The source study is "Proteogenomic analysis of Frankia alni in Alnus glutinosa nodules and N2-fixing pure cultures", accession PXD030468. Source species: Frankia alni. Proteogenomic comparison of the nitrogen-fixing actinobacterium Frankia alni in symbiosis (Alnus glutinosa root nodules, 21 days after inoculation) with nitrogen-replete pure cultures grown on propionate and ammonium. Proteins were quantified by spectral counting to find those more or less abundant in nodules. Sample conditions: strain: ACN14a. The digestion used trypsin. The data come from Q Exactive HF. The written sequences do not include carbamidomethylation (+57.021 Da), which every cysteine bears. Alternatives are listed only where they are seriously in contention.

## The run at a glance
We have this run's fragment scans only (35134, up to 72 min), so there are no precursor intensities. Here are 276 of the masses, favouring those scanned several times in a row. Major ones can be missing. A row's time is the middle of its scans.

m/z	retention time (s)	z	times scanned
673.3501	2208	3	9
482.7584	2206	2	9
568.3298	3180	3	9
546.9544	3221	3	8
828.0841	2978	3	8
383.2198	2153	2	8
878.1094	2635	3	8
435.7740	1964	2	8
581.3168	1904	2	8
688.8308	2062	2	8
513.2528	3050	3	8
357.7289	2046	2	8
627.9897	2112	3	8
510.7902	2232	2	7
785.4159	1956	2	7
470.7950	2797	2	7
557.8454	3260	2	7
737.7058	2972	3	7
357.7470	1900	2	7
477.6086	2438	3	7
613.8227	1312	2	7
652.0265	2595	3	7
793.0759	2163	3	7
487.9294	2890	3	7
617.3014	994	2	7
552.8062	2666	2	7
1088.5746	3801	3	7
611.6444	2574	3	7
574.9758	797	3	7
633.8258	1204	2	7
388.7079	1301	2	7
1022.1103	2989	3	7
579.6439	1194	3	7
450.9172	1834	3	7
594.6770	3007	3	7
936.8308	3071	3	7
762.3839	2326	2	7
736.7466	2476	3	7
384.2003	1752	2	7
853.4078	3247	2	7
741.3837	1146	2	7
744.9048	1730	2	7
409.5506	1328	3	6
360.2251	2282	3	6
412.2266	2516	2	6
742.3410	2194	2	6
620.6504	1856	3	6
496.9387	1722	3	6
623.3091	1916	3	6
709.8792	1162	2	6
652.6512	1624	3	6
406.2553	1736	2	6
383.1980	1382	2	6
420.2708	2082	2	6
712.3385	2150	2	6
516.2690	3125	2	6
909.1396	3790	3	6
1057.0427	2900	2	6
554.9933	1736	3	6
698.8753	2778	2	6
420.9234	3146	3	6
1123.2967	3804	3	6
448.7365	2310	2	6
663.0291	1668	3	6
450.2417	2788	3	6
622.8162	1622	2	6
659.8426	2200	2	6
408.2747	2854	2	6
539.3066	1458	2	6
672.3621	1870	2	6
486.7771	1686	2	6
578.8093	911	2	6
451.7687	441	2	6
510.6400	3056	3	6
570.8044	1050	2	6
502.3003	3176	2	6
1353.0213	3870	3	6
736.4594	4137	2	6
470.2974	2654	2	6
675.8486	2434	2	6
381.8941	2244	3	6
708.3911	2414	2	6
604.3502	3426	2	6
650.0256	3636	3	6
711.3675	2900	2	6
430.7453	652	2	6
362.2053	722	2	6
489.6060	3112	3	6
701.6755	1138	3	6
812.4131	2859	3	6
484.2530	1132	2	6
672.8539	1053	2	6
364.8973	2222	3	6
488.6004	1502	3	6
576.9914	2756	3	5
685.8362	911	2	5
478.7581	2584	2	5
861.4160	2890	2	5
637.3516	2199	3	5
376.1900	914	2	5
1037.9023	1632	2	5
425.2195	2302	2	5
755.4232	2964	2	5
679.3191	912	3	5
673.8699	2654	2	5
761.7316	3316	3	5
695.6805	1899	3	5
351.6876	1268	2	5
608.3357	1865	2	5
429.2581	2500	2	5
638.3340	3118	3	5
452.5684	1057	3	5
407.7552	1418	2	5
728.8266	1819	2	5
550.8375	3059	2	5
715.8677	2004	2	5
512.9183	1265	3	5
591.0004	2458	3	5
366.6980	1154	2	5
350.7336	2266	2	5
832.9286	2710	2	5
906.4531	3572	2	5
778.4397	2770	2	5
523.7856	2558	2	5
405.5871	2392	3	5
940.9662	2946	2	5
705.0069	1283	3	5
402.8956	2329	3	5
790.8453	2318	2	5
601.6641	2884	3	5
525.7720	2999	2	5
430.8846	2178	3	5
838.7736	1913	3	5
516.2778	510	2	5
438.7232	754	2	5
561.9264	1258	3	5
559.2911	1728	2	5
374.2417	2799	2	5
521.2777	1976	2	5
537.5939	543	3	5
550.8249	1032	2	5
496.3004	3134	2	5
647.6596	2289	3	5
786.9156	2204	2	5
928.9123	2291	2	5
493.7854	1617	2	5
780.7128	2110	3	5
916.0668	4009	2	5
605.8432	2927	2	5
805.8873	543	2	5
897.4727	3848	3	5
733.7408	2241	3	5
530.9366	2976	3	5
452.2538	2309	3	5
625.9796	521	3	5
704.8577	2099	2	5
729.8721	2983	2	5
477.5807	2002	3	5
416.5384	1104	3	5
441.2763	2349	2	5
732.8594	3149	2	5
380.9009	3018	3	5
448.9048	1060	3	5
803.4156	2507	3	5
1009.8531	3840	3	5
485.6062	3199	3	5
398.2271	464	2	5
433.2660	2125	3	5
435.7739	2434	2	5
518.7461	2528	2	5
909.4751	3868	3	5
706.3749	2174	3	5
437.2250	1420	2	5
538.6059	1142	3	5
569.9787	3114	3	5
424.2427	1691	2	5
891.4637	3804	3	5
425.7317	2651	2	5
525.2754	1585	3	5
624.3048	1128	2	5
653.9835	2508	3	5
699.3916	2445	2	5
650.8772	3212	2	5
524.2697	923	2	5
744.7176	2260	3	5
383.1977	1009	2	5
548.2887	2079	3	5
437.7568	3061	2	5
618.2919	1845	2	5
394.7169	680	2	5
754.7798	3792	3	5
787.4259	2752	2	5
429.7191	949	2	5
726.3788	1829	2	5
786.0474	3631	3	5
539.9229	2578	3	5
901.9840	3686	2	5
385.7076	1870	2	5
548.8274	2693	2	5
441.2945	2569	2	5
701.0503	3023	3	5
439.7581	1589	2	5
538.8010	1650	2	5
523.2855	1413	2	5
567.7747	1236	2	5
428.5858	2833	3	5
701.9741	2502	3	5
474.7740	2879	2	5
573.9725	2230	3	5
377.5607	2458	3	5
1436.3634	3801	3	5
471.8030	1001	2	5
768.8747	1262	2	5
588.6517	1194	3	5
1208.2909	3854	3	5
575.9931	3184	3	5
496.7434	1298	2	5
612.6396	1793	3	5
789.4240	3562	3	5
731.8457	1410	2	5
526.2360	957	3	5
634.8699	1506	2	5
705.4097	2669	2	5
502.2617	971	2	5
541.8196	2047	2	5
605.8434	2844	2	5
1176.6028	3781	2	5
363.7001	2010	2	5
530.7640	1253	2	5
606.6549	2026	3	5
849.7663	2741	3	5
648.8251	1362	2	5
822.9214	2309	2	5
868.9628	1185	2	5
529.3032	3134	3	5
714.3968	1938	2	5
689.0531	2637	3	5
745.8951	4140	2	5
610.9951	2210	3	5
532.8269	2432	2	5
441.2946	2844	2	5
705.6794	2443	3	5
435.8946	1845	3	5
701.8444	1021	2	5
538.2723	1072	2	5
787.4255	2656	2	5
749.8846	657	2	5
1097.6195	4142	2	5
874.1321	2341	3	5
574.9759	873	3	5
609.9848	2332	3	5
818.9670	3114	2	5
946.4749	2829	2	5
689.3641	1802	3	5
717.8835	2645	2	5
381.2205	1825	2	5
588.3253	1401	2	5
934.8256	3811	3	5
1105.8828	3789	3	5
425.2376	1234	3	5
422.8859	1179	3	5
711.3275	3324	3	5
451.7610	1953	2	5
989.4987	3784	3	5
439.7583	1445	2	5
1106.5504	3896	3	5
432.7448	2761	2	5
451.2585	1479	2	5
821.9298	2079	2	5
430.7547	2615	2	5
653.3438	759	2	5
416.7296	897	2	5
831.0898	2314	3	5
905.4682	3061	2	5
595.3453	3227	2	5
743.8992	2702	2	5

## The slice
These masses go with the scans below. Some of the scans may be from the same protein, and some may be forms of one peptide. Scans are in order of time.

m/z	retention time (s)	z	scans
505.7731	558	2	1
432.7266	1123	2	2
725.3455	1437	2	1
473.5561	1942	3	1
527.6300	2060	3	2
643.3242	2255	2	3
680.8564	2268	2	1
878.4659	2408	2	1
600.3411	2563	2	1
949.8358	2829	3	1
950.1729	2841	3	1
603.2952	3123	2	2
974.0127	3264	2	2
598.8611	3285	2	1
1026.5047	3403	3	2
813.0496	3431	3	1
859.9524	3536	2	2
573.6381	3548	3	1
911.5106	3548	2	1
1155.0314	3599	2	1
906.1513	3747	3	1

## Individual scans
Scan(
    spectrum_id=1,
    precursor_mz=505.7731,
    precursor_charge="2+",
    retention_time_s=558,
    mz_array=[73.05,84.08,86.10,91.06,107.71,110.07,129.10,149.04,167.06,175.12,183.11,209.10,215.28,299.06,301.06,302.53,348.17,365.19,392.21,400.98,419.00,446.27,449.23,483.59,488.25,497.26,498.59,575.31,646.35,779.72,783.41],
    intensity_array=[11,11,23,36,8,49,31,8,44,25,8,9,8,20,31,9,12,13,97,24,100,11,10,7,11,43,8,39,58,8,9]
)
Annotation:
| m/z | ion |
|---|---|
| 175.12 | y1 +R |
| 446.27 | y4 +VTA |
| 575.31 | y5 +E |
| 646.35 | y6 +A |
| 783.41 | y7 +H |
| 392.21 | y7^2 |
| 449.23 | y8^2 +N |
| 365.19 | b3 +LNH |
| 348.17 | b3-NH3 |
| 497.26 | p-NH3^2 |
| 209.10 | internal-HA |
| 86.10 | imm(L/I) |
| 110.07 | imm(H) |
Sequence: LNHAEVTAR
Confidence: 98%
Alternative assignments: none found

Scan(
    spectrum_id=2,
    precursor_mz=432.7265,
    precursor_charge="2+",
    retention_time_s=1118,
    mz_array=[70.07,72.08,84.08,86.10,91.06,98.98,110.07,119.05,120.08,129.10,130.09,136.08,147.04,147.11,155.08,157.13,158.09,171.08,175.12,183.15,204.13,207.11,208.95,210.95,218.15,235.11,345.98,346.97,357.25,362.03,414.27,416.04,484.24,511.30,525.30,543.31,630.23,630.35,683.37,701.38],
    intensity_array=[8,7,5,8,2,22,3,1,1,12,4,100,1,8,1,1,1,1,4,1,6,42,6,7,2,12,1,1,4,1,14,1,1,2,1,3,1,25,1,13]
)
Annotation: none made
Sequence: unknown

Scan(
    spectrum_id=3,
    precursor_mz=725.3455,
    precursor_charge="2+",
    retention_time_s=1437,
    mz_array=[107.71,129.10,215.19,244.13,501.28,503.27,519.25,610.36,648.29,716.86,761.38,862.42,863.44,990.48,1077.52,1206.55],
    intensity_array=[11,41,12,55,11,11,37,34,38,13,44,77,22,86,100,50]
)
Annotation: none made
Sequence: unassigned

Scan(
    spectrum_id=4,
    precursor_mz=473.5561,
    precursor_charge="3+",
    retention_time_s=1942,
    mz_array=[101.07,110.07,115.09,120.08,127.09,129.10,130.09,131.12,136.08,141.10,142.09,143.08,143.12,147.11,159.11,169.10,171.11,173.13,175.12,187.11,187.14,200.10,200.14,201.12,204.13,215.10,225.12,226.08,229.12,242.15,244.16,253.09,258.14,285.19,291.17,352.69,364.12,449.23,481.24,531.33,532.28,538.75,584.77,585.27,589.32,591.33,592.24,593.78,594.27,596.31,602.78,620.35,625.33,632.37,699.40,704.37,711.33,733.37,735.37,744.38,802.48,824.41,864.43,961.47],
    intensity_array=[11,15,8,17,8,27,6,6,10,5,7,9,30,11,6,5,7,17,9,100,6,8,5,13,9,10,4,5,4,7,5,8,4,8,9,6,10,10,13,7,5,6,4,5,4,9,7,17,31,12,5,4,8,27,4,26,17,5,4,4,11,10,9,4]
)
Annotation: none made
Sequence: none found

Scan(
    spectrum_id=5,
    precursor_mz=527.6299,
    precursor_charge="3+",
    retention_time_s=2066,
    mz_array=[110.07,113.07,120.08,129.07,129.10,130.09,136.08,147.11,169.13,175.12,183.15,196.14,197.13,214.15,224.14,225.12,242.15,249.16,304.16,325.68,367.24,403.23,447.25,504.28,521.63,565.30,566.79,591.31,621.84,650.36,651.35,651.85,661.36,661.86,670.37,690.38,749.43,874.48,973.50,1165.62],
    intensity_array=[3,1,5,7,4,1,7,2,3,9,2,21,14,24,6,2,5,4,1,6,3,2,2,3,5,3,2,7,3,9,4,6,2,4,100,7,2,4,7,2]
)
Annotation:
| m/z | ion |
|---|---|
| 175.12 | y1 +R |
| 304.16 | y2 +E |
| 403.23 | y3 +V |
| 504.28 | y4 +T |
| 591.31 | y5 +S |
| 690.38 | y6 +V |
| 973.50 | y9 +PAD |
| 565.30 | y10^2 +R |
| 621.84 | y11^2 +L |
| 670.37 | y12^2 +P |
| 447.25 | y12^3 |
| 242.15 | b2 +QI |
| 661.36 | y12-H2O^2 |
| 661.86 | y12-NH3^2 |
| 224.14 | b2-H2O |
| 225.12 | b2-NH3 |
| 874.48 | b8-NH3 |
| 214.15 | a2 |
| 521.63 | p-H2O^3 |
| 367.24 | internal-PLR |
| 650.36 | internal-PLRPAD |
Sequence: QIPLRPADVSTVER
Confidence: 99%
Alternative assignments: none found

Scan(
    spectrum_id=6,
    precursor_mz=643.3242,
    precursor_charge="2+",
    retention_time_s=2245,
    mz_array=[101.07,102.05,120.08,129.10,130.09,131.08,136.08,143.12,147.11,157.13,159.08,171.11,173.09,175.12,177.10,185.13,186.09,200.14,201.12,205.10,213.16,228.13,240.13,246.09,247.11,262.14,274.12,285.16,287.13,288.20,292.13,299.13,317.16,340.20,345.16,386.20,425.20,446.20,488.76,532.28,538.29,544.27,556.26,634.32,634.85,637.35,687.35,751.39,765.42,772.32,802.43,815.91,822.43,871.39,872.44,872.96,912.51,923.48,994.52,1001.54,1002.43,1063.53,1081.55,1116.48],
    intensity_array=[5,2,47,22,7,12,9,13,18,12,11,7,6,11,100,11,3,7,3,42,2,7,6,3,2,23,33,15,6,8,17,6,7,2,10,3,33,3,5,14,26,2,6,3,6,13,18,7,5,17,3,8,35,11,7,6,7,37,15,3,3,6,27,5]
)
Annotation:
| m/z | ion |
|---|---|
| 147.11 | y1 +K |
| 262.14 | y2 +D |
| 425.20 | y3 +Y |
| 538.29 | y4 +L |
| 637.35 | y5 +V |
| 765.42 | y6 +Q |
| 822.43 | y7 +G |
| 923.48 | y8 +T |
| 994.52 | y9 +A |
| 1081.55 | y10 +S |
| 205.10 | b2 +GF |
| 292.13 | b3 +S |
| 129.10 | y1-H2O |
| 130.09 | y1-NH3 |
| 488.76 | y9-H2O^2 |
| 532.28 | y10-H2O^2 |
| 274.12 | b3-H2O |
| 345.16 | b4-H2O |
| 446.20 | b5-H2O |
| 177.10 | a2 |
| 634.32 | p-H2O^2 |
| 131.08 | internal-SA-CO |
| 159.08 | internal-SA |
| 173.09 | internal-AT |
| 186.09 | internal-GQ |
| 200.14 | internal-QV-CO |
| 213.16 | internal-VL |
| 228.13 | internal-QV |
| 285.16 | internal-GQV |
| 287.13 | internal-TGQ |
| 386.20 | internal-TGQV |
| 101.07 | imm(Q) |
| 120.08 | imm(F) |
| 136.08 | imm(Y) |
Sequence: GFSATGQVLYDK
Confidence: 99%
Alternative assignments: none found

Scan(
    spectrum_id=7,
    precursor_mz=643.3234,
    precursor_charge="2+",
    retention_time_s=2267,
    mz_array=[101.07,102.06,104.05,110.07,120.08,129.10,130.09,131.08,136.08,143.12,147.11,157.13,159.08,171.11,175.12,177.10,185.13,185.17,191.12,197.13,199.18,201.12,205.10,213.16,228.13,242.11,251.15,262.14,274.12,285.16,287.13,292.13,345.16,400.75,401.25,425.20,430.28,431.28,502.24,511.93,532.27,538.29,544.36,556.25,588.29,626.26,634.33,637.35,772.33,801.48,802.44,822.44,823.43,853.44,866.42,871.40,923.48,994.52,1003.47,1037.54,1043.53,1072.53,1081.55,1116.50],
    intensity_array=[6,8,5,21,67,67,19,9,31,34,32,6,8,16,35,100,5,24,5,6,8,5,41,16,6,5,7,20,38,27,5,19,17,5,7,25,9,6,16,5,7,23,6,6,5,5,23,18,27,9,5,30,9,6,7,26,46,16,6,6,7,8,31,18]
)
The same precursor as scan 6 and at about the same time. The peaks in common include scan 6's y2, y3, y4, y5, y7, y8, y9 and y10.
Annotation:
| m/z | ion |
|---|---|
| 147.11 | y1 +K |
| 262.14 | y2 +D |
| 425.20 | y3 +Y |
| 538.29 | y4 +L |
| 637.35 | y5 +V |
| 822.44 | y7 +GQ |
| 923.48 | y8 +T |
| 994.52 | y9 +A |
| 1081.55 | y10 +S |
| 205.10 | b2 +GF |
| 292.13 | b3 +S |
| 129.10 | y1-H2O |
| 130.09 | y1-NH3 |
| 532.27 | y10-H2O^2 |
| 274.12 | b3-H2O |
| 345.16 | b4-H2O |
| 177.10 | a2 |
| 131.08 | internal-SA-CO |
| 159.08 | internal-SA |
| 185.17 | internal-VL-CO |
| 213.16 | internal-VL |
| 228.13 | internal-QV |
| 285.16 | internal-GQV |
| 287.13 | internal-TGQ |
| 101.07 | imm(Q) |
| 120.08 | imm(F) |
| 136.08 | imm(Y) |
Sequence: GFSATGQVLYDK
Confidence: 99%
Alternative assignments: none found

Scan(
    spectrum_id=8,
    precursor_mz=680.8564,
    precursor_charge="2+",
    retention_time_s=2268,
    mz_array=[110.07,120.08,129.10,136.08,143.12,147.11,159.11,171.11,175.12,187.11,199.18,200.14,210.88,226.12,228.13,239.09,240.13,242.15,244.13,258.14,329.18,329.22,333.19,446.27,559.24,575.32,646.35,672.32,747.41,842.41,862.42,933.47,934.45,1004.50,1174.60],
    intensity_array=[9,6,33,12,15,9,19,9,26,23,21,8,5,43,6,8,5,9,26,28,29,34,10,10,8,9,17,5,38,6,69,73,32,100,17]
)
Annotation:
| m/z | ion |
|---|---|
| 175.12 | y1 +R |
| 333.19 | y3 +SA |
| 446.27 | y4 +L |
| 575.32 | y5 +E |
| 646.35 | y6 +A |
| 747.41 | y7 +T |
| 862.42 | y8 +D |
| 933.47 | y9 +A |
| 1004.50 | y10 +A |
| 1174.60 | y12 +GL |
| 187.11 | b2 +VS |
| 244.13 | b3 +G |
| 226.12 | b3-H2O |
| 159.11 | a2 |
| 143.12 | internal-GL-CO |
| 171.11 | internal-GL |
| 240.13 | internal-SGL-H2O |
| 242.15 | internal-GLA |
| 258.14 | internal-SGL |
| 329.18 | internal-SGLA |
Sequence: VSGLAADTAELSAR
Confidence: 99%
Alternative assignments: none found

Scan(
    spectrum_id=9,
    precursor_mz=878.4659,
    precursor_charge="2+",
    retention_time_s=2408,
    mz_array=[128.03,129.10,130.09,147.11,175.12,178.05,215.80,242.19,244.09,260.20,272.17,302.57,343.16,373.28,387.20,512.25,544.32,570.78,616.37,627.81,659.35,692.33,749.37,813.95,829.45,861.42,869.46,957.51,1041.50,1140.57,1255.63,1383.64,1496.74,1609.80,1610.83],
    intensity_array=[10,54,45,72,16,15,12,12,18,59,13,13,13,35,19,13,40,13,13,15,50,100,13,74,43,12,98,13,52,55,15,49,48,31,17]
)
Annotation:
| m/z | ion |
|---|---|
| 147.11 | y1 +K |
| 260.20 | y2 +L |
| 373.28 | y3 +L |
| 616.37 | y5 +NE |
| 813.95 | y14^2 |
| 387.20 | b3 +ETR |
| 1041.50 | b9 |
| 1140.57 | b10 +V |
| 570.78 | b10^2 |
| 627.81 | b11^2 +N |
| 1383.64 | b12 +E |
| 692.33 | b12^2 |
| 1496.74 | b13 +L |
| 1609.80 | b14 +L |
| 129.10 | y1-H2O |
| 130.09 | y1-NH3 |
| 242.19 | y2-H2O |
| 512.25 | b9-H2O^2 |
| 869.46 | p-H2O^2 |
| 244.09 | internal-EN |
| 343.16 | internal-VNE |
Sequence: ETRPENQSVVNELLK
Confidence: 95%
Alternative assignments: none found

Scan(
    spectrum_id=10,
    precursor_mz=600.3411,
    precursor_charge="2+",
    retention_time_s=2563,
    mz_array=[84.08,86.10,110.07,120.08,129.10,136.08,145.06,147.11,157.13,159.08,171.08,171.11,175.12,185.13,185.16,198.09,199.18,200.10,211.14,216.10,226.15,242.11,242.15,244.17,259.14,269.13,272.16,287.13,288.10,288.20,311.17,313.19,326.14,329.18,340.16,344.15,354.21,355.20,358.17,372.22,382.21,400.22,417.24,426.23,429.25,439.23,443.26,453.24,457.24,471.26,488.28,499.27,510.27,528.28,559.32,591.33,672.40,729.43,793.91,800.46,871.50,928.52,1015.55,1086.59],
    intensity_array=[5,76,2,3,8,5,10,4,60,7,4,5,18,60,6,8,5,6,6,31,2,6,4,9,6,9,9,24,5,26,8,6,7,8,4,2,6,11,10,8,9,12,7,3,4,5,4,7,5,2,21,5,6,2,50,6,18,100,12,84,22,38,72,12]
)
Annotation:
| m/z | ion |
|---|---|
| 175.12 | y1 +R |
| 288.20 | y2 +L |
| 417.24 | y3 +E |
| 488.28 | y4 +A |
| 559.32 | y5 +A |
| 672.40 | y6 +L |
| 729.43 | y7 +G |
| 800.46 | y8 +A |
| 871.50 | y9 +A |
| 928.52 | y10 +G |
| 1015.55 | y11 +S |
| 1086.59 | y12 +A |
| 185.13 | b2 +LA |
| 272.16 | b3 +S |
| 329.18 | b4 +G |
| 400.22 | b5 +A |
| 471.26 | b6 +A |
| 528.28 | b7 +G |
| 499.27 | y11-H2O^2 |
| 311.17 | b4-H2O |
| 382.21 | b5-H2O |
| 453.24 | b6-H2O |
| 510.27 | b7-H2O |
| 157.13 | a2 |
| 244.17 | a3 |
| 372.22 | a5 |
| 443.26 | a6 |
| 591.33 | p-H2O^2 |
| 145.06 | internal-SG |
| 159.08 | internal-AS |
| 171.11 | internal-GL |
| 198.09 | internal-ASG-H2O |
| 200.10 | internal-GAA |
| 216.10 | internal-ASG |
| 242.15 | internal-AGL |
| 287.13 | internal-ASGA |
| 313.19 | internal-AAGL |
| 86.10 | imm(L/I) |
Sequence: LASGAAGLAAELR
Confidence: 99%
Alternative assignments: none found

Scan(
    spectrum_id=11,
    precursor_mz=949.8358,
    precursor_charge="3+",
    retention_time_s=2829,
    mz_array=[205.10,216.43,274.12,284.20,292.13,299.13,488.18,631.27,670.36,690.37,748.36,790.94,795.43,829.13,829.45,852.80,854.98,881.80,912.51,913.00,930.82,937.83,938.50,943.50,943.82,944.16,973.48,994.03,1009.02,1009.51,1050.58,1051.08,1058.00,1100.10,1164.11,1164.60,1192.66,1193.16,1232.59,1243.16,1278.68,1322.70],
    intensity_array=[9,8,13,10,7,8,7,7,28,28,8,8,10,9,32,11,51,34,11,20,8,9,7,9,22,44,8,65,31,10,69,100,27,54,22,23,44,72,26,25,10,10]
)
Relative to scan 5, the neutral mass is about 1266.62 Da heavier. The peaks in common include scan 5's y6, y9 and y12^2.
Annotation:
| m/z | ion |
|---|---|
| 690.37 | y6 |
| 973.48 | y9 +PAD |
| 670.36 | y12^2 +PLR |
| 790.94 | y14^2 +QI |
| 854.98 | y15^2 +K |
| 912.51 | y16^2 +D |
| 994.03 | y17^2 +Y |
| 1050.58 | y18^2 +L |
| 1100.10 | y19^2 +V |
| 1192.66 | y21^2 +GQ |
| 1243.16 | y22^2 +T |
| 1278.68 | y23^2 +A |
| 852.80 | y23^3 |
| 881.80 | y24^3 +S |
| 930.82 | y25^3 +F |
| 205.10 | b2 +GF |
| 292.13 | b3 +S |
| 748.36 | b8 |
| 1322.70 | y12-NH3 |
| 274.12 | b3-H2O |
| 631.27 | b7-H2O |
| 1164.11 | b22-NH3^2 |
| 943.82 | p-H2O^3 |
| 944.16 | p-NH3^3 |
| 1051.08 | y18^2 13C |
| 1193.16 | y21^2 13C |
Sequence: GFSATGQVLYDKQIPLRPADVSTVER
Confidence: 99%
Alternative assignments: none found

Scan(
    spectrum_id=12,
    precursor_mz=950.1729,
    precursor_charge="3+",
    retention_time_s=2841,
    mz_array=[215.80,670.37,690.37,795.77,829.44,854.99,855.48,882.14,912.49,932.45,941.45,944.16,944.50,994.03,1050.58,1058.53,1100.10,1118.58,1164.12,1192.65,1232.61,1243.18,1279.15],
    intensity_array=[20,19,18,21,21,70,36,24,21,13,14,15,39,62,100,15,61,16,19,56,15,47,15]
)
Annotation:
| m/z | ion |
|---|---|
| 690.37 | y6 |
| 670.37 | y12^2 |
| 854.99 | y15^2 +KQI |
| 912.49 | y16^2 +D |
| 994.03 | y17^2 +Y |
| 1050.58 | y18^2 +L |
| 1100.10 | y19^2 +V |
| 1164.12 | y20^2 +Q |
| 1192.65 | y21^2 +G |
| 1243.18 | y22^2 +T |
| 944.16 | p-NH3^3 |
| 944.50 | p-NH3^3 13C |
Sequence: GFSATGQVLYDKQIPLRPADVSTVER at M+1
Confidence: 90%
Alternative assignments: none found

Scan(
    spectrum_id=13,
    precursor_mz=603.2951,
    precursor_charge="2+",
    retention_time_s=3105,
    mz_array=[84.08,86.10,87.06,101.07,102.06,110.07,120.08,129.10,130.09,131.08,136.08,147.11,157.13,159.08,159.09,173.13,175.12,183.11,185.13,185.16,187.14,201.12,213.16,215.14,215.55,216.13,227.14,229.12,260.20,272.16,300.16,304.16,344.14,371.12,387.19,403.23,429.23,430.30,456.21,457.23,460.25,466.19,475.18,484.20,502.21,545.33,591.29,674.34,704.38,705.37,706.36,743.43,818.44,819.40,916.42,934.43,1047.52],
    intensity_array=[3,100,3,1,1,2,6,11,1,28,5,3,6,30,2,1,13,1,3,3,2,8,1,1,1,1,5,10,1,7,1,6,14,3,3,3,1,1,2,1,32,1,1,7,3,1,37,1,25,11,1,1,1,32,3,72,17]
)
Annotation:
| m/z | ion |
|---|---|
| 175.12 | y1 +R |
| 304.16 | y2 +E |
| 403.23 | y3 +V |
| 460.25 | y4 +G |
| 591.29 | y5 +M |
| 704.38 | y6 +L |
| 819.40 | y7 +D |
| 934.43 | y8 +D |
| 1047.52 | y9 +I |
| 159.08 | b2 +SA |
| 272.16 | b3 +I |
| 387.19 | b4 +D |
| 502.21 | b5 +D |
| 916.42 | y8-H2O |
| 484.20 | b5-H2O |
| 131.08 | a2 |
| 157.13 | internal-AI-CO |
| 185.13 | internal-AI |
| 201.12 | internal-ID-CO |
| 229.12 | internal-ID |
| 300.16 | internal-AID |
| 344.14 | internal-IDD |
| 457.23 | internal-IDDL |
| 475.18 | internal-DDLM |
| 86.10 | imm(L/I) |
| 102.06 | imm(E) |
Sequence: SAIDDLMGVER
Confidence: 99%
Alternative assignments: none found

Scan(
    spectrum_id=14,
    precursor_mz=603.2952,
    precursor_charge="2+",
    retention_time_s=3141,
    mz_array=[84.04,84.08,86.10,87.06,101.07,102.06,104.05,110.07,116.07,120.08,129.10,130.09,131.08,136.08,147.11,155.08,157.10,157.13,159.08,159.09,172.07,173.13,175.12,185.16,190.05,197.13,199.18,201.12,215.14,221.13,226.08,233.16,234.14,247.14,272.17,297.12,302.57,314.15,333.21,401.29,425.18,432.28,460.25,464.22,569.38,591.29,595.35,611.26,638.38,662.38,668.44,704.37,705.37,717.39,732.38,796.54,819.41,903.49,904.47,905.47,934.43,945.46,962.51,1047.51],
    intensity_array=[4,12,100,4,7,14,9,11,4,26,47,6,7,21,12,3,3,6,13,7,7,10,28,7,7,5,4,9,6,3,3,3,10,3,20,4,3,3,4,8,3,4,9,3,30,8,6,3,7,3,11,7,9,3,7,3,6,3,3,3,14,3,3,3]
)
The same precursor as scan 13. Recurring here: that scan's b2, y1, y4, y5, y6, y7, y8 and y9.
Annotation:
| m/z | ion |
|---|---|
| 175.12 | y1 +R |
| 460.25 | y4 +GVE |
| 591.29 | y5 +M |
| 704.37 | y6 +L |
| 819.41 | y7 +D |
| 934.43 | y8 +D |
| 1047.51 | y9 +I |
| 159.08 | b2 +SA |
| 131.08 | a2 |
| 84.04 | imm(E-H2O) |
| 86.10 | imm(L/I) |
| 102.06 | imm(E) |
| 104.05 | imm(M) |
Sequence: SAIDDLMGVER
Confidence: 99%
Alternative assignments: none found

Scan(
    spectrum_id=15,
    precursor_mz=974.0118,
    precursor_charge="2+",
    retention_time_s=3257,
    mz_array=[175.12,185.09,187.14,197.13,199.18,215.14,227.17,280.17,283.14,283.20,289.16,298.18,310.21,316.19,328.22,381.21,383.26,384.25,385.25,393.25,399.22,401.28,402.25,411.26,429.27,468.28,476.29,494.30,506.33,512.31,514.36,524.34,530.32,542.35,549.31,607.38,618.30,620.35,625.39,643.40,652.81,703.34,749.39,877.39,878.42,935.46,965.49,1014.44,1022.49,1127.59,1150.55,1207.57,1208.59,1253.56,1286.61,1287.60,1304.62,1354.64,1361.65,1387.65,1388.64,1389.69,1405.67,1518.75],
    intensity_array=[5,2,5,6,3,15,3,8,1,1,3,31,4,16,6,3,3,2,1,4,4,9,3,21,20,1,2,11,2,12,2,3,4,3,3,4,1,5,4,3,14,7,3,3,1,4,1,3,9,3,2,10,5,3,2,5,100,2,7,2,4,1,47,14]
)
Annotation:
| m/z | ion |
|---|---|
| 175.12 | y1 +R |
| 289.16 | y2 +N |
| 402.25 | y3 +L |
| 549.31 | y4 +F |
| 620.35 | y5 +A |
| 749.39 | y6 +E |
| 935.46 | y8 +GE |
| 1022.49 | y9 +S |
| 1150.55 | y10 +Q |
| 1207.57 | y11 +G |
| 1304.62 | y12 +P |
| 652.81 | y12^2 |
| 1405.67 | y13 +T |
| 703.34 | y13^2 |
| 1518.75 | y14 +I |
| 215.14 | b2 +IT |
| 316.19 | b3 +T |
| 429.27 | b4 +L |
| 542.35 | b5 +I |
| 643.40 | b6 +T |
| 1286.61 | y12-H2O |
| 1287.60 | y12-NH3 |
| 1387.65 | y13-H2O |
| 1388.64 | y13-NH3 |
| 197.13 | b2-H2O |
| 298.18 | b3-H2O |
| 411.26 | b4-H2O |
| 524.34 | b5-H2O |
| 625.39 | b6-H2O |
| 187.14 | a2 |
| 401.28 | a4 |
| 514.36 | a5 |
| 199.18 | internal-LI-CO |
| 227.17 | internal-LI |
| 283.14 | internal-PGQ |
| 310.21 | internal-TLI-H2O |
| 328.22 | internal-TLI |
Sequence: ITTLITPGQSGEEAFLNR
Confidence: 99%
Alternative assignments: none found

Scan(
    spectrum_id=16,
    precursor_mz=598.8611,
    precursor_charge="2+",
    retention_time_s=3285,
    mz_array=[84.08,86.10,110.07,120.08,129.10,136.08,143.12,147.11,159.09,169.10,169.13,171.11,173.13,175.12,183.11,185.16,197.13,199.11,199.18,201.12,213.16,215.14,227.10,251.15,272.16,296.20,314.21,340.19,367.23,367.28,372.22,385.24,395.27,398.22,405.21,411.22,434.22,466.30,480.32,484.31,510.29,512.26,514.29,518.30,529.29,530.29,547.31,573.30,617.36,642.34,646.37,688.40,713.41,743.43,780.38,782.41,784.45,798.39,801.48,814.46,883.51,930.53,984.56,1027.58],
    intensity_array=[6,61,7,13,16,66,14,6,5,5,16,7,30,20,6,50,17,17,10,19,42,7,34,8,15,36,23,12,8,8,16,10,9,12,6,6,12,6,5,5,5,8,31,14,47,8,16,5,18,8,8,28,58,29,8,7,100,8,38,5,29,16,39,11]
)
Annotation:
| m/z | ion |
|---|---|
| 175.12 | y1 +R |
| 529.29 | y4 +PAW |
| 713.41 | y6 +IA |
| 784.45 | y7 +A |
| 883.51 | y8 +V |
| 984.56 | y9 +T |
| 213.16 | b2 +VL |
| 314.21 | b3 +T |
| 484.31 | b5 +VA |
| 512.26 | y4-NH3 |
| 296.20 | b3-H2O |
| 395.27 | b4-H2O |
| 466.30 | b5-H2O |
| 185.16 | a2 |
| 143.12 | internal-VA-CO |
| 169.10 | internal-AP |
| 171.11 | internal-VA |
| 173.13 | internal-TV-CO |
| 183.11 | internal-TV-H2O |
| 197.13 | internal-LT-H2O |
| 201.12 | internal-TV |
| 215.14 | internal-LT |
| 272.16 | internal-TVA |
| 86.10 | imm(L/I) |
| 159.09 | imm(W) |
Sequence: VLTVAIAPAWR
Confidence: 95%
Alternative assignments: none found
Probably mixed in: IHFMLSSYAPVISAEK [z=3] - y1 147.11, b2 251.15, b3 398.22, y4 434.22, y5 547.31, b5 642.34, y6 646.37, y7 743.43

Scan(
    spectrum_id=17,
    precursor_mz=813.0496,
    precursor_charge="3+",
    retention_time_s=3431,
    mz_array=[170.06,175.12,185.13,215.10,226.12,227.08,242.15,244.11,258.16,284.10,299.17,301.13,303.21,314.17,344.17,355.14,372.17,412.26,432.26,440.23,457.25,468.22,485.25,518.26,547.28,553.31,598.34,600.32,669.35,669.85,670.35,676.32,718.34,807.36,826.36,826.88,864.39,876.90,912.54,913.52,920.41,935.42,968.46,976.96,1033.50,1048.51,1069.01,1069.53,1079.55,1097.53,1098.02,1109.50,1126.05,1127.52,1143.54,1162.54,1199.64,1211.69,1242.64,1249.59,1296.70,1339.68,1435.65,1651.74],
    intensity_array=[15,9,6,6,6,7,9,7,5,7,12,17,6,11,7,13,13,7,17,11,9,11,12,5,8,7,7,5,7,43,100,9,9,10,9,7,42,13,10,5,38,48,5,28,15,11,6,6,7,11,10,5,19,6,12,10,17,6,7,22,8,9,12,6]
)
Annotation:
| m/z | ion |
|---|---|
| 303.21 | y2 +RK |
| 432.26 | y3 +E |
| 547.28 | y4 +D |
| 676.32 | y5 +E |
| 807.36 | y6 +M |
| 864.39 | y7 +G |
| 935.42 | y8 +A |
| 468.22 | y8^2 |
| 1048.51 | y9 +L |
| 1162.54 | y10 +N |
| 1249.59 | y11 +S |
| 1435.65 | y12 +W |
| 718.34 | y12^2 |
| 1651.74 | y14 +SE |
| 826.36 | y14^2 |
| 876.90 | y15^2 +T |
| 920.41 | y16^2 +S |
| 976.96 | y17^2 +L |
| 1033.50 | y18^2 +L |
| 1069.01 | y19^2 +A |
| 1097.53 | y20^2 +G |
| 1126.05 | y21^2 +G |
| 244.11 | b2 +WG |
| 301.13 | b3 +G |
| 372.17 | b4 +A |
| 485.25 | b5 +L |
| 598.34 | b6 +L |
| 344.17 | a4 |
| 457.25 | a5 |
| 185.13 | internal-AL |
| 242.15 | internal-GAL |
| 299.17 | internal-NLA |
Sequence: WGGALLSTSEWSNLAGMEDERK
Confidence: 99%
Alternative assignments: none found

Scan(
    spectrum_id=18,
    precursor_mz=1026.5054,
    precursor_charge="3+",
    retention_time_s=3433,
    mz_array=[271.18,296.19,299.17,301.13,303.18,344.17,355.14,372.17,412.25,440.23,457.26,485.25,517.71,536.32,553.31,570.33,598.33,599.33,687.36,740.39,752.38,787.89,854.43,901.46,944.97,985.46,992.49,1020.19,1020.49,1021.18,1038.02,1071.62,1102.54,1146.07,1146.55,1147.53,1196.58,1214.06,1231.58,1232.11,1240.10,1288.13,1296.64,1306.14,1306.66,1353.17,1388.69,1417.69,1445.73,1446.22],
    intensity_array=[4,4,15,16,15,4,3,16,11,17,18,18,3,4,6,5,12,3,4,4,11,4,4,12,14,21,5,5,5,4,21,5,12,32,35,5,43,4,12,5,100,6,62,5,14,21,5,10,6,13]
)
Annotation:
| m/z | ion |
|---|---|
| 303.18 | y2 +QR |
| 1071.62 | y8 |
| 536.32 | y8^2 |
| 752.38 | y12^2 |
| 787.89 | y13^2 +A |
| 901.46 | y15^2 +NL |
| 944.97 | y16^2 +S |
| 1038.02 | y17^2 +W |
| 1102.54 | y18^2 +E |
| 1146.07 | y19^2 +S |
| 1196.58 | y20^2 +T |
| 1240.10 | y21^2 +S |
| 1296.64 | y22^2 +L |
| 1353.17 | y23^2 +L |
| 1388.69 | y24^2 +A |
| 1445.73 | y26^2 +GG |
| 301.13 | b3 +WGG |
| 372.17 | b4 +A |
| 485.25 | b5 +L |
| 598.33 | b6 +L |
| 1231.58 | y21-NH3^2 |
| 1288.13 | y22-NH3^2 |
| 344.17 | a4 |
| 457.26 | a5 |
| 1020.49 | p-NH3^3 |
| 299.17 | internal-NLA |
Sequence: WGGALLSTSEWSNLAGMEDERKLIEQR at M+1
Confidence: 99%
Alternative assignments: none found

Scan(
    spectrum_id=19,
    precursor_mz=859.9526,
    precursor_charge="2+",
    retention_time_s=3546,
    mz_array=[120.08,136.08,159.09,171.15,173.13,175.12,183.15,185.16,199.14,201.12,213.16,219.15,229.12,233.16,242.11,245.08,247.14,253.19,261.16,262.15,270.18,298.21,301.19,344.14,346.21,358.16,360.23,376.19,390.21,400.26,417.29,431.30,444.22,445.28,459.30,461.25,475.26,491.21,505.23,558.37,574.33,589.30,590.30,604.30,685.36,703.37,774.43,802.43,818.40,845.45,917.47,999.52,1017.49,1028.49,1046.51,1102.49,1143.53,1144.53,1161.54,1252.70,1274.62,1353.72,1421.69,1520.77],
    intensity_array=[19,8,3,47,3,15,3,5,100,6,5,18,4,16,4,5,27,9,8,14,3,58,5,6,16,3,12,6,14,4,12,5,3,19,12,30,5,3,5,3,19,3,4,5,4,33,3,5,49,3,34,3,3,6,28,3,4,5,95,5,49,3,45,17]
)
Annotation:
| m/z | ion |
|---|---|
| 175.12 | y1 +R |
| 262.15 | y2 +S |
| 390.21 | y3 +Q |
| 461.25 | y4 +A |
| 574.33 | y5 +I |
| 703.37 | y6 +E |
| 818.40 | y7 +D |
| 917.47 | y8 +V |
| 1046.51 | y9 +E |
| 1161.54 | y10 +D |
| 1274.62 | y11 +I |
| 1421.69 | y12 +F |
| 1520.77 | y13 +V |
| 199.14 | b2 +VV |
| 298.21 | b3 +V |
| 445.28 | b4 +F |
| 558.37 | b5 +I |
| 802.43 | b7 +DE |
| 444.22 | y4-NH3 |
| 685.36 | y6-H2O |
| 1028.49 | y9-H2O |
| 1143.53 | y10-H2O |
| 171.15 | a2 |
| 417.29 | a4 |
| 201.12 | internal-ID-CO |
| 219.15 | internal-VF-CO |
| 229.12 | internal-ID |
| 233.16 | internal-FI-CO |
| 245.08 | internal-DE |
| 247.14 | internal-VF |
| 261.16 | internal-FI |
| 344.14 | internal-DEV |
| 346.21 | internal-VVF |
| 358.16 | internal-IDE |
| 360.23 | internal-VFI |
| 376.19 | internal-FID |
| 459.30 | internal-VVFI |
| 475.26 | internal-VFID |
| 505.23 | internal-FIDE |
| 120.08 | imm(F) |
| 1144.53 | y10-H2O 13C |
Sequence: VVVFIDEVDEIAQSR
Confidence: 99%
Alternative assignments: none found

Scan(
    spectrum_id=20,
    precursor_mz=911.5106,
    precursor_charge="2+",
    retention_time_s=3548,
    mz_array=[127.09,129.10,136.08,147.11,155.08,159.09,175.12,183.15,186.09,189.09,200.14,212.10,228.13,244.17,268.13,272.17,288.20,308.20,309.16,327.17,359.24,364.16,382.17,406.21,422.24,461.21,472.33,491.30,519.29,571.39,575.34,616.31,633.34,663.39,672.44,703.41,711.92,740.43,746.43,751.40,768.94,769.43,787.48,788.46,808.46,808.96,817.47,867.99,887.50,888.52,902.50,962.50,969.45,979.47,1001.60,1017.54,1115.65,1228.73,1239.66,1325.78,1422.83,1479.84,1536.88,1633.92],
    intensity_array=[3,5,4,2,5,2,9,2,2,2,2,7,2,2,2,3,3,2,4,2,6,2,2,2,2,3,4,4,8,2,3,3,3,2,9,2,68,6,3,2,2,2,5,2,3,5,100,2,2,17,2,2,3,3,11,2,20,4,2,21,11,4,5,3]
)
Annotation:
| m/z | ion |
|---|---|
| 175.12 | y1 +R |
| 288.20 | y2 +L |
| 359.24 | y3 +A |
| 472.33 | y4 +L |
| 571.39 | y5 +V |
| 672.44 | y6 +T |
| 888.52 | y8 +TD |
| 1001.60 | y9 +L |
| 1115.65 | y10 +N |
| 1228.73 | y11 +I |
| 1325.78 | y12 +P |
| 663.39 | y12^2 |
| 1422.83 | y13 +P |
| 711.92 | y13^2 |
| 1479.84 | y14 +G |
| 740.43 | y14^2 |
| 1536.88 | y15 +G |
| 768.94 | y15^2 |
| 1633.92 | y16 +P |
| 817.47 | y16^2 |
| 867.99 | y17^2 +T |
| 189.09 | b2 +ST |
| 703.41 | y13-NH3^2 |
| 808.46 | y16-H2O^2 |
| 808.96 | y16-NH3^2 |
| 268.13 | b3-H2O |
| 382.17 | b5-H2O |
| 1017.54 | b11-H2O |
| 902.50 | p-H2O^2 |
| 127.09 | internal-PG-CO |
| 155.08 | internal-PG |
| 200.14 | internal-IN-CO |
| 212.10 | internal-PGG |
| 228.13 | internal-IN |
| 308.20 | internal-PPI |
| 309.16 | internal-PGGP |
| 406.21 | internal-PGGPP |
| 422.24 | internal-PPIN |
| 519.29 | internal-PGGPPI |
Sequence: STPGGPPINLTDTVLALR
Confidence: 99%
Alternative assignments: none found

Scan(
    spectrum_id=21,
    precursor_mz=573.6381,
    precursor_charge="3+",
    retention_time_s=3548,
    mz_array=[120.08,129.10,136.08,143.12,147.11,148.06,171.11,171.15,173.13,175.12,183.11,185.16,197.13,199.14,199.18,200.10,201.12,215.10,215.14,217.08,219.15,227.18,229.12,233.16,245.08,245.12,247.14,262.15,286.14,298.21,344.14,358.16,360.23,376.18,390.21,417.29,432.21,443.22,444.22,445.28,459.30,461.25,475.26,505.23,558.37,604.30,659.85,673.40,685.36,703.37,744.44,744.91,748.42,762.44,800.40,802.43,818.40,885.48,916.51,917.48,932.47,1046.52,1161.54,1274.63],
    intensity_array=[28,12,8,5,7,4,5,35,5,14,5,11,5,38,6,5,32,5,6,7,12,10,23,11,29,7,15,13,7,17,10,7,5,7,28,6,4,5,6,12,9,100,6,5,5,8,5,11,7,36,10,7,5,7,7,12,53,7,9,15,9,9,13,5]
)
Same neutral mass as scan 19, in a different charge state and at about the same time. Recurring here: scan 19's y1, y2, y3, y4, y6, y7, y10 and y11.
Annotation:
| m/z | ion |
|---|---|
| 175.12 | y1 +R |
| 262.15 | y2 +S |
| 390.21 | y3 +Q |
| 461.25 | y4 +A |
| 703.37 | y6 +EI |
| 818.40 | y7 +D |
| 1161.54 | y10 +DEV |
| 1274.63 | y11 +I |
| 199.14 | b2 +VV |
| 298.21 | b3 +V |
| 445.28 | b4 +F |
| 558.37 | b5 +I |
| 673.40 | b6 +D |
| 802.43 | b7 +E |
| 245.12 | y2-NH3 |
| 444.22 | y4-NH3 |
| 685.36 | y6-H2O |
| 171.15 | a2 |
| 417.29 | a4 |
| 200.10 | internal-AQ |
| 201.12 | internal-ID-CO |
| 215.10 | internal-VD |
| 217.08 | internal-DE-CO |
| 219.15 | internal-VF-CO |
| 229.12 | internal-ID |
| 245.08 | internal-DE |
| 247.14 | internal-VF |
| 344.14 | internal-DEV |
| 358.16 | internal-IDE |
| 360.23 | internal-VFI |
| 459.30 | internal-VVFI |
| 475.26 | internal-VFID |
| 505.23 | internal-FIDE |
| 120.08 | imm(F) |
Sequence: VVVFIDEVDEIAQSR
Confidence: 99%
Alternative assignments: none found

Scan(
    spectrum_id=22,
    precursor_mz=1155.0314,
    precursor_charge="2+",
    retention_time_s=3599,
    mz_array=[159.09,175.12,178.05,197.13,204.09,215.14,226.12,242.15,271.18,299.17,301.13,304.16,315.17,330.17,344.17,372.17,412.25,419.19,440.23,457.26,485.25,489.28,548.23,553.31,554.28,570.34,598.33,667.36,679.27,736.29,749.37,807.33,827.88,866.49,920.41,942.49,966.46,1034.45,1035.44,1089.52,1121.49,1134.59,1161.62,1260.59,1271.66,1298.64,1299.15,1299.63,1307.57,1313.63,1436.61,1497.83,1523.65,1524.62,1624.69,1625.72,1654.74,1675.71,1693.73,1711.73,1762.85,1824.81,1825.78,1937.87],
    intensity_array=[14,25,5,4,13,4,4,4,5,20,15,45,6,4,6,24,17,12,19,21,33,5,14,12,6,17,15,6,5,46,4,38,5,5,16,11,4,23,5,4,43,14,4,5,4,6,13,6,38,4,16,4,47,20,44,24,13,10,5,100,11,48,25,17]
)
Against scan 17, the neutral mass is about 128.08 Da lighter. Recurring here: that scan's b3, b4, b5 and b6. Shifted by that mass: scan 17's y6 to 679.27 (y5 here), y7 to 736.29 (y6 here), y9 to 920.41 (y8 here), y10 to 1034.45 (y9 here), y11 to 1121.49 (y10 here).
Annotation:
| m/z | ion |
|---|---|
| 175.12 | y1 +R |
| 304.16 | y2 +E |
| 419.19 | y3 +D |
| 548.23 | y4 +E |
| 679.27 | y5 +M |
| 736.29 | y6 +G |
| 807.33 | y7 +A |
| 920.41 | y8 +L |
| 1034.45 | y9 +N |
| 1121.49 | y10 +S |
| 1307.57 | y11 +W |
| 1436.61 | y12 +E |
| 1523.65 | y13 +S |
| 1624.69 | y14 +T |
| 1711.73 | y15 +S |
| 1824.81 | y16 +L |
| 1937.87 | y17 +L |
| 301.13 | b3 +WGG |
| 372.17 | b4 +A |
| 485.25 | b5 +L |
| 598.33 | b6 +L |
| 1693.73 | y15-H2O |
| 667.36 | b7-H2O |
| 344.17 | a4 |
| 457.26 | a5 |
| 570.34 | a6 |
| 242.15 | internal-GAL |
| 299.17 | internal-NLA |
| 159.09 | imm(W) |
Sequence: WGGALLSTSEWSNLAGMEDER
Confidence: 99%
Alternative assignments: none found
Probably mixed in: KADPVLLEPLMAVEVTTPEDHMGDVIGDLNSR [z=3] - b3 315.17, y4 489.28, b8 866.49, y12 1313.63, y15 1654.74

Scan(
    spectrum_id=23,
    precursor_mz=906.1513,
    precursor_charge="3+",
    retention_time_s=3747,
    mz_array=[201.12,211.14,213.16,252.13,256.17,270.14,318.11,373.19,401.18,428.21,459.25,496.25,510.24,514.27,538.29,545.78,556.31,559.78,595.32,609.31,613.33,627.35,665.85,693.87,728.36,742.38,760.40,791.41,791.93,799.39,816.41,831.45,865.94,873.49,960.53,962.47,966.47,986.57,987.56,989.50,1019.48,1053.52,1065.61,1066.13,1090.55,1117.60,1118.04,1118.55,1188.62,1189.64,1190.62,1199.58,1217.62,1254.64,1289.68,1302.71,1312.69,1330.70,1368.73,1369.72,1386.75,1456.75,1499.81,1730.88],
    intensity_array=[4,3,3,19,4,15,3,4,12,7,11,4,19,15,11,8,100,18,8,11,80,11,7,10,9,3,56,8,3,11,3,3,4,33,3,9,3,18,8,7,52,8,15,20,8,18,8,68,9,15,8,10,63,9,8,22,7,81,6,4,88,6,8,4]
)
Annotation:
| m/z | ion |
|---|---|
| 459.25 | y5 |
| 556.31 | y6 +P |
| 613.33 | y7 +G |
| 760.40 | y8 +F |
| 873.49 | y9 +L |
| 986.57 | y10 +L |
| 1117.60 | y11 +M |
| 1289.68 | y13 +TA |
| 1386.75 | y14 +P |
| 693.87 | y14^2 |
| 1499.81 | y15 +I |
| 728.36 | b6 |
| 799.39 | b7 +A |
| 962.47 | b8 +Y |
| 1019.48 | b9 +G |
| 510.24 | b9^2 |
| 1118.55 | b10 +V |
| 559.78 | b10^2 |
| 1217.62 | b11 +V |
| 609.31 | b11^2 |
| 1330.70 | b12 +I |
| 665.85 | b12^2 |
| 1730.88 | b16 |
| 865.94 | b16^2 |
| 538.29 | y6-H2O |
| 270.14 | y6-NH3^2 |
| 595.32 | y7-H2O |
| 742.38 | y8-H2O |
| 1368.73 | y14-H2O |
| 1369.72 | y14-NH3 |
| 1312.69 | b12-H2O |
| 791.41 | b15-H2O^2 |
| 1090.55 | a10 |
| 1302.71 | a12 |
| 211.14 | internal-IP |
| 213.16 | internal-VI |
| 252.13 | internal-GPP |
| 256.17 | internal-GVV |
| 401.18 | internal-PTAM |
| 514.27 | internal-PTAML |
| 627.35 | internal-PTAMLL |
Sequence: ERELAEAYGVVIPTAMLLFGPPGTGK
Confidence: 99%
Alternative assignments: none found

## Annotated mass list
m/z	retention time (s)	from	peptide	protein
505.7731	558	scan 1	LNHAEVTAR	Uncharacterized protein (Q0RLS8)
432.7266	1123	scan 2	unassigned	-
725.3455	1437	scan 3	unassigned	-
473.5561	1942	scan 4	unassigned	-
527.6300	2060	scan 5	QIPLRPADVSTVER	AAA family Cell division control ATPase (Partial match) (Q0REG1)
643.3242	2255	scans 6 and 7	GFSATGQVLYDK	AAA family Cell division control ATPase (Partial match) (Q0REG1)
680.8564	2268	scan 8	VSGLAADTAELSAR	Uncharacterized protein (Q0RLS8)
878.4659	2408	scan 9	ETRPENQSVVNELLK	AAA family Cell division control ATPase (Partial match) (Q0REG1)
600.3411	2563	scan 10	LASGAAGLAAELR	AAA family Cell division control ATPase (Partial match) (Q0REG1)
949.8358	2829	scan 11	GFSATGQVLYDKQIPLRPADVSTVER	AAA family Cell division control ATPase (Partial match) (Q0REG1)
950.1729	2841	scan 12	GFSATGQVLYDKQIPLRPADVSTVER at M+1	AAA family Cell division control ATPase (Partial match) (Q0REG1)
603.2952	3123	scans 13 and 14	SAIDDLMGVER	AAA family Cell division control ATPase (Partial match) (Q0REG1)
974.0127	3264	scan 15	ITTLITPGQSGEEAFLNR	AAA family Cell division control ATPase (Partial match) (Q0REG1)
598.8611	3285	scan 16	VLTVAIAPAWR	AAA family Cell division control ATPase (Partial match) (Q0REG1)
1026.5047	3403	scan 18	WGGALLSTSEWSNLAGMEDERKLIEQR at M+1	AAA family Cell division control ATPase (Partial match) (Q0REG1)
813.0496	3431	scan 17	WGGALLSTSEWSNLAGMEDERK	AAA family Cell division control ATPase (Partial match) (Q0REG1)
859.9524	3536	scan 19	VVVFIDEVDEIAQSR	AAA family Cell division control ATPase (Partial match) (Q0REG1)
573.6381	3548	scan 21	VVVFIDEVDEIAQSR	AAA family Cell division control ATPase (Partial match) (Q0REG1)
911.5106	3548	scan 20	STPGGPPINLTDTVLALR	AAA family Cell division control ATPase (Partial match) (Q0REG1)
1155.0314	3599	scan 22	WGGALLSTSEWSNLAGMEDER	AAA family Cell division control ATPase (Partial match) (Q0REG1)
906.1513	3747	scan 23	ERELAEAYGVVIPTAMLLFGPPGTGK	AAA family Cell division control ATPase (Partial match) (Q0REG1)

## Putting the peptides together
- Scans 1 and 8: 2 peptides of Uncharacterized protein (FRAAL2882, Q0RLS8). These scans cover residues 46-68 of its 74 residues.
- Scans 5, 6, 7, 9, 10, 11, 12, 13, 14, 15, 16, 17, 18, 19, 20, 21, 22 and 23: 14 peptides of AAA family Cell division control ATPase (Partial match) (FRAAL5516, Q0REG1). These scans cover residues 26-43, 77-87, 111-181, 188-213 and 236-289 of its 447 residues.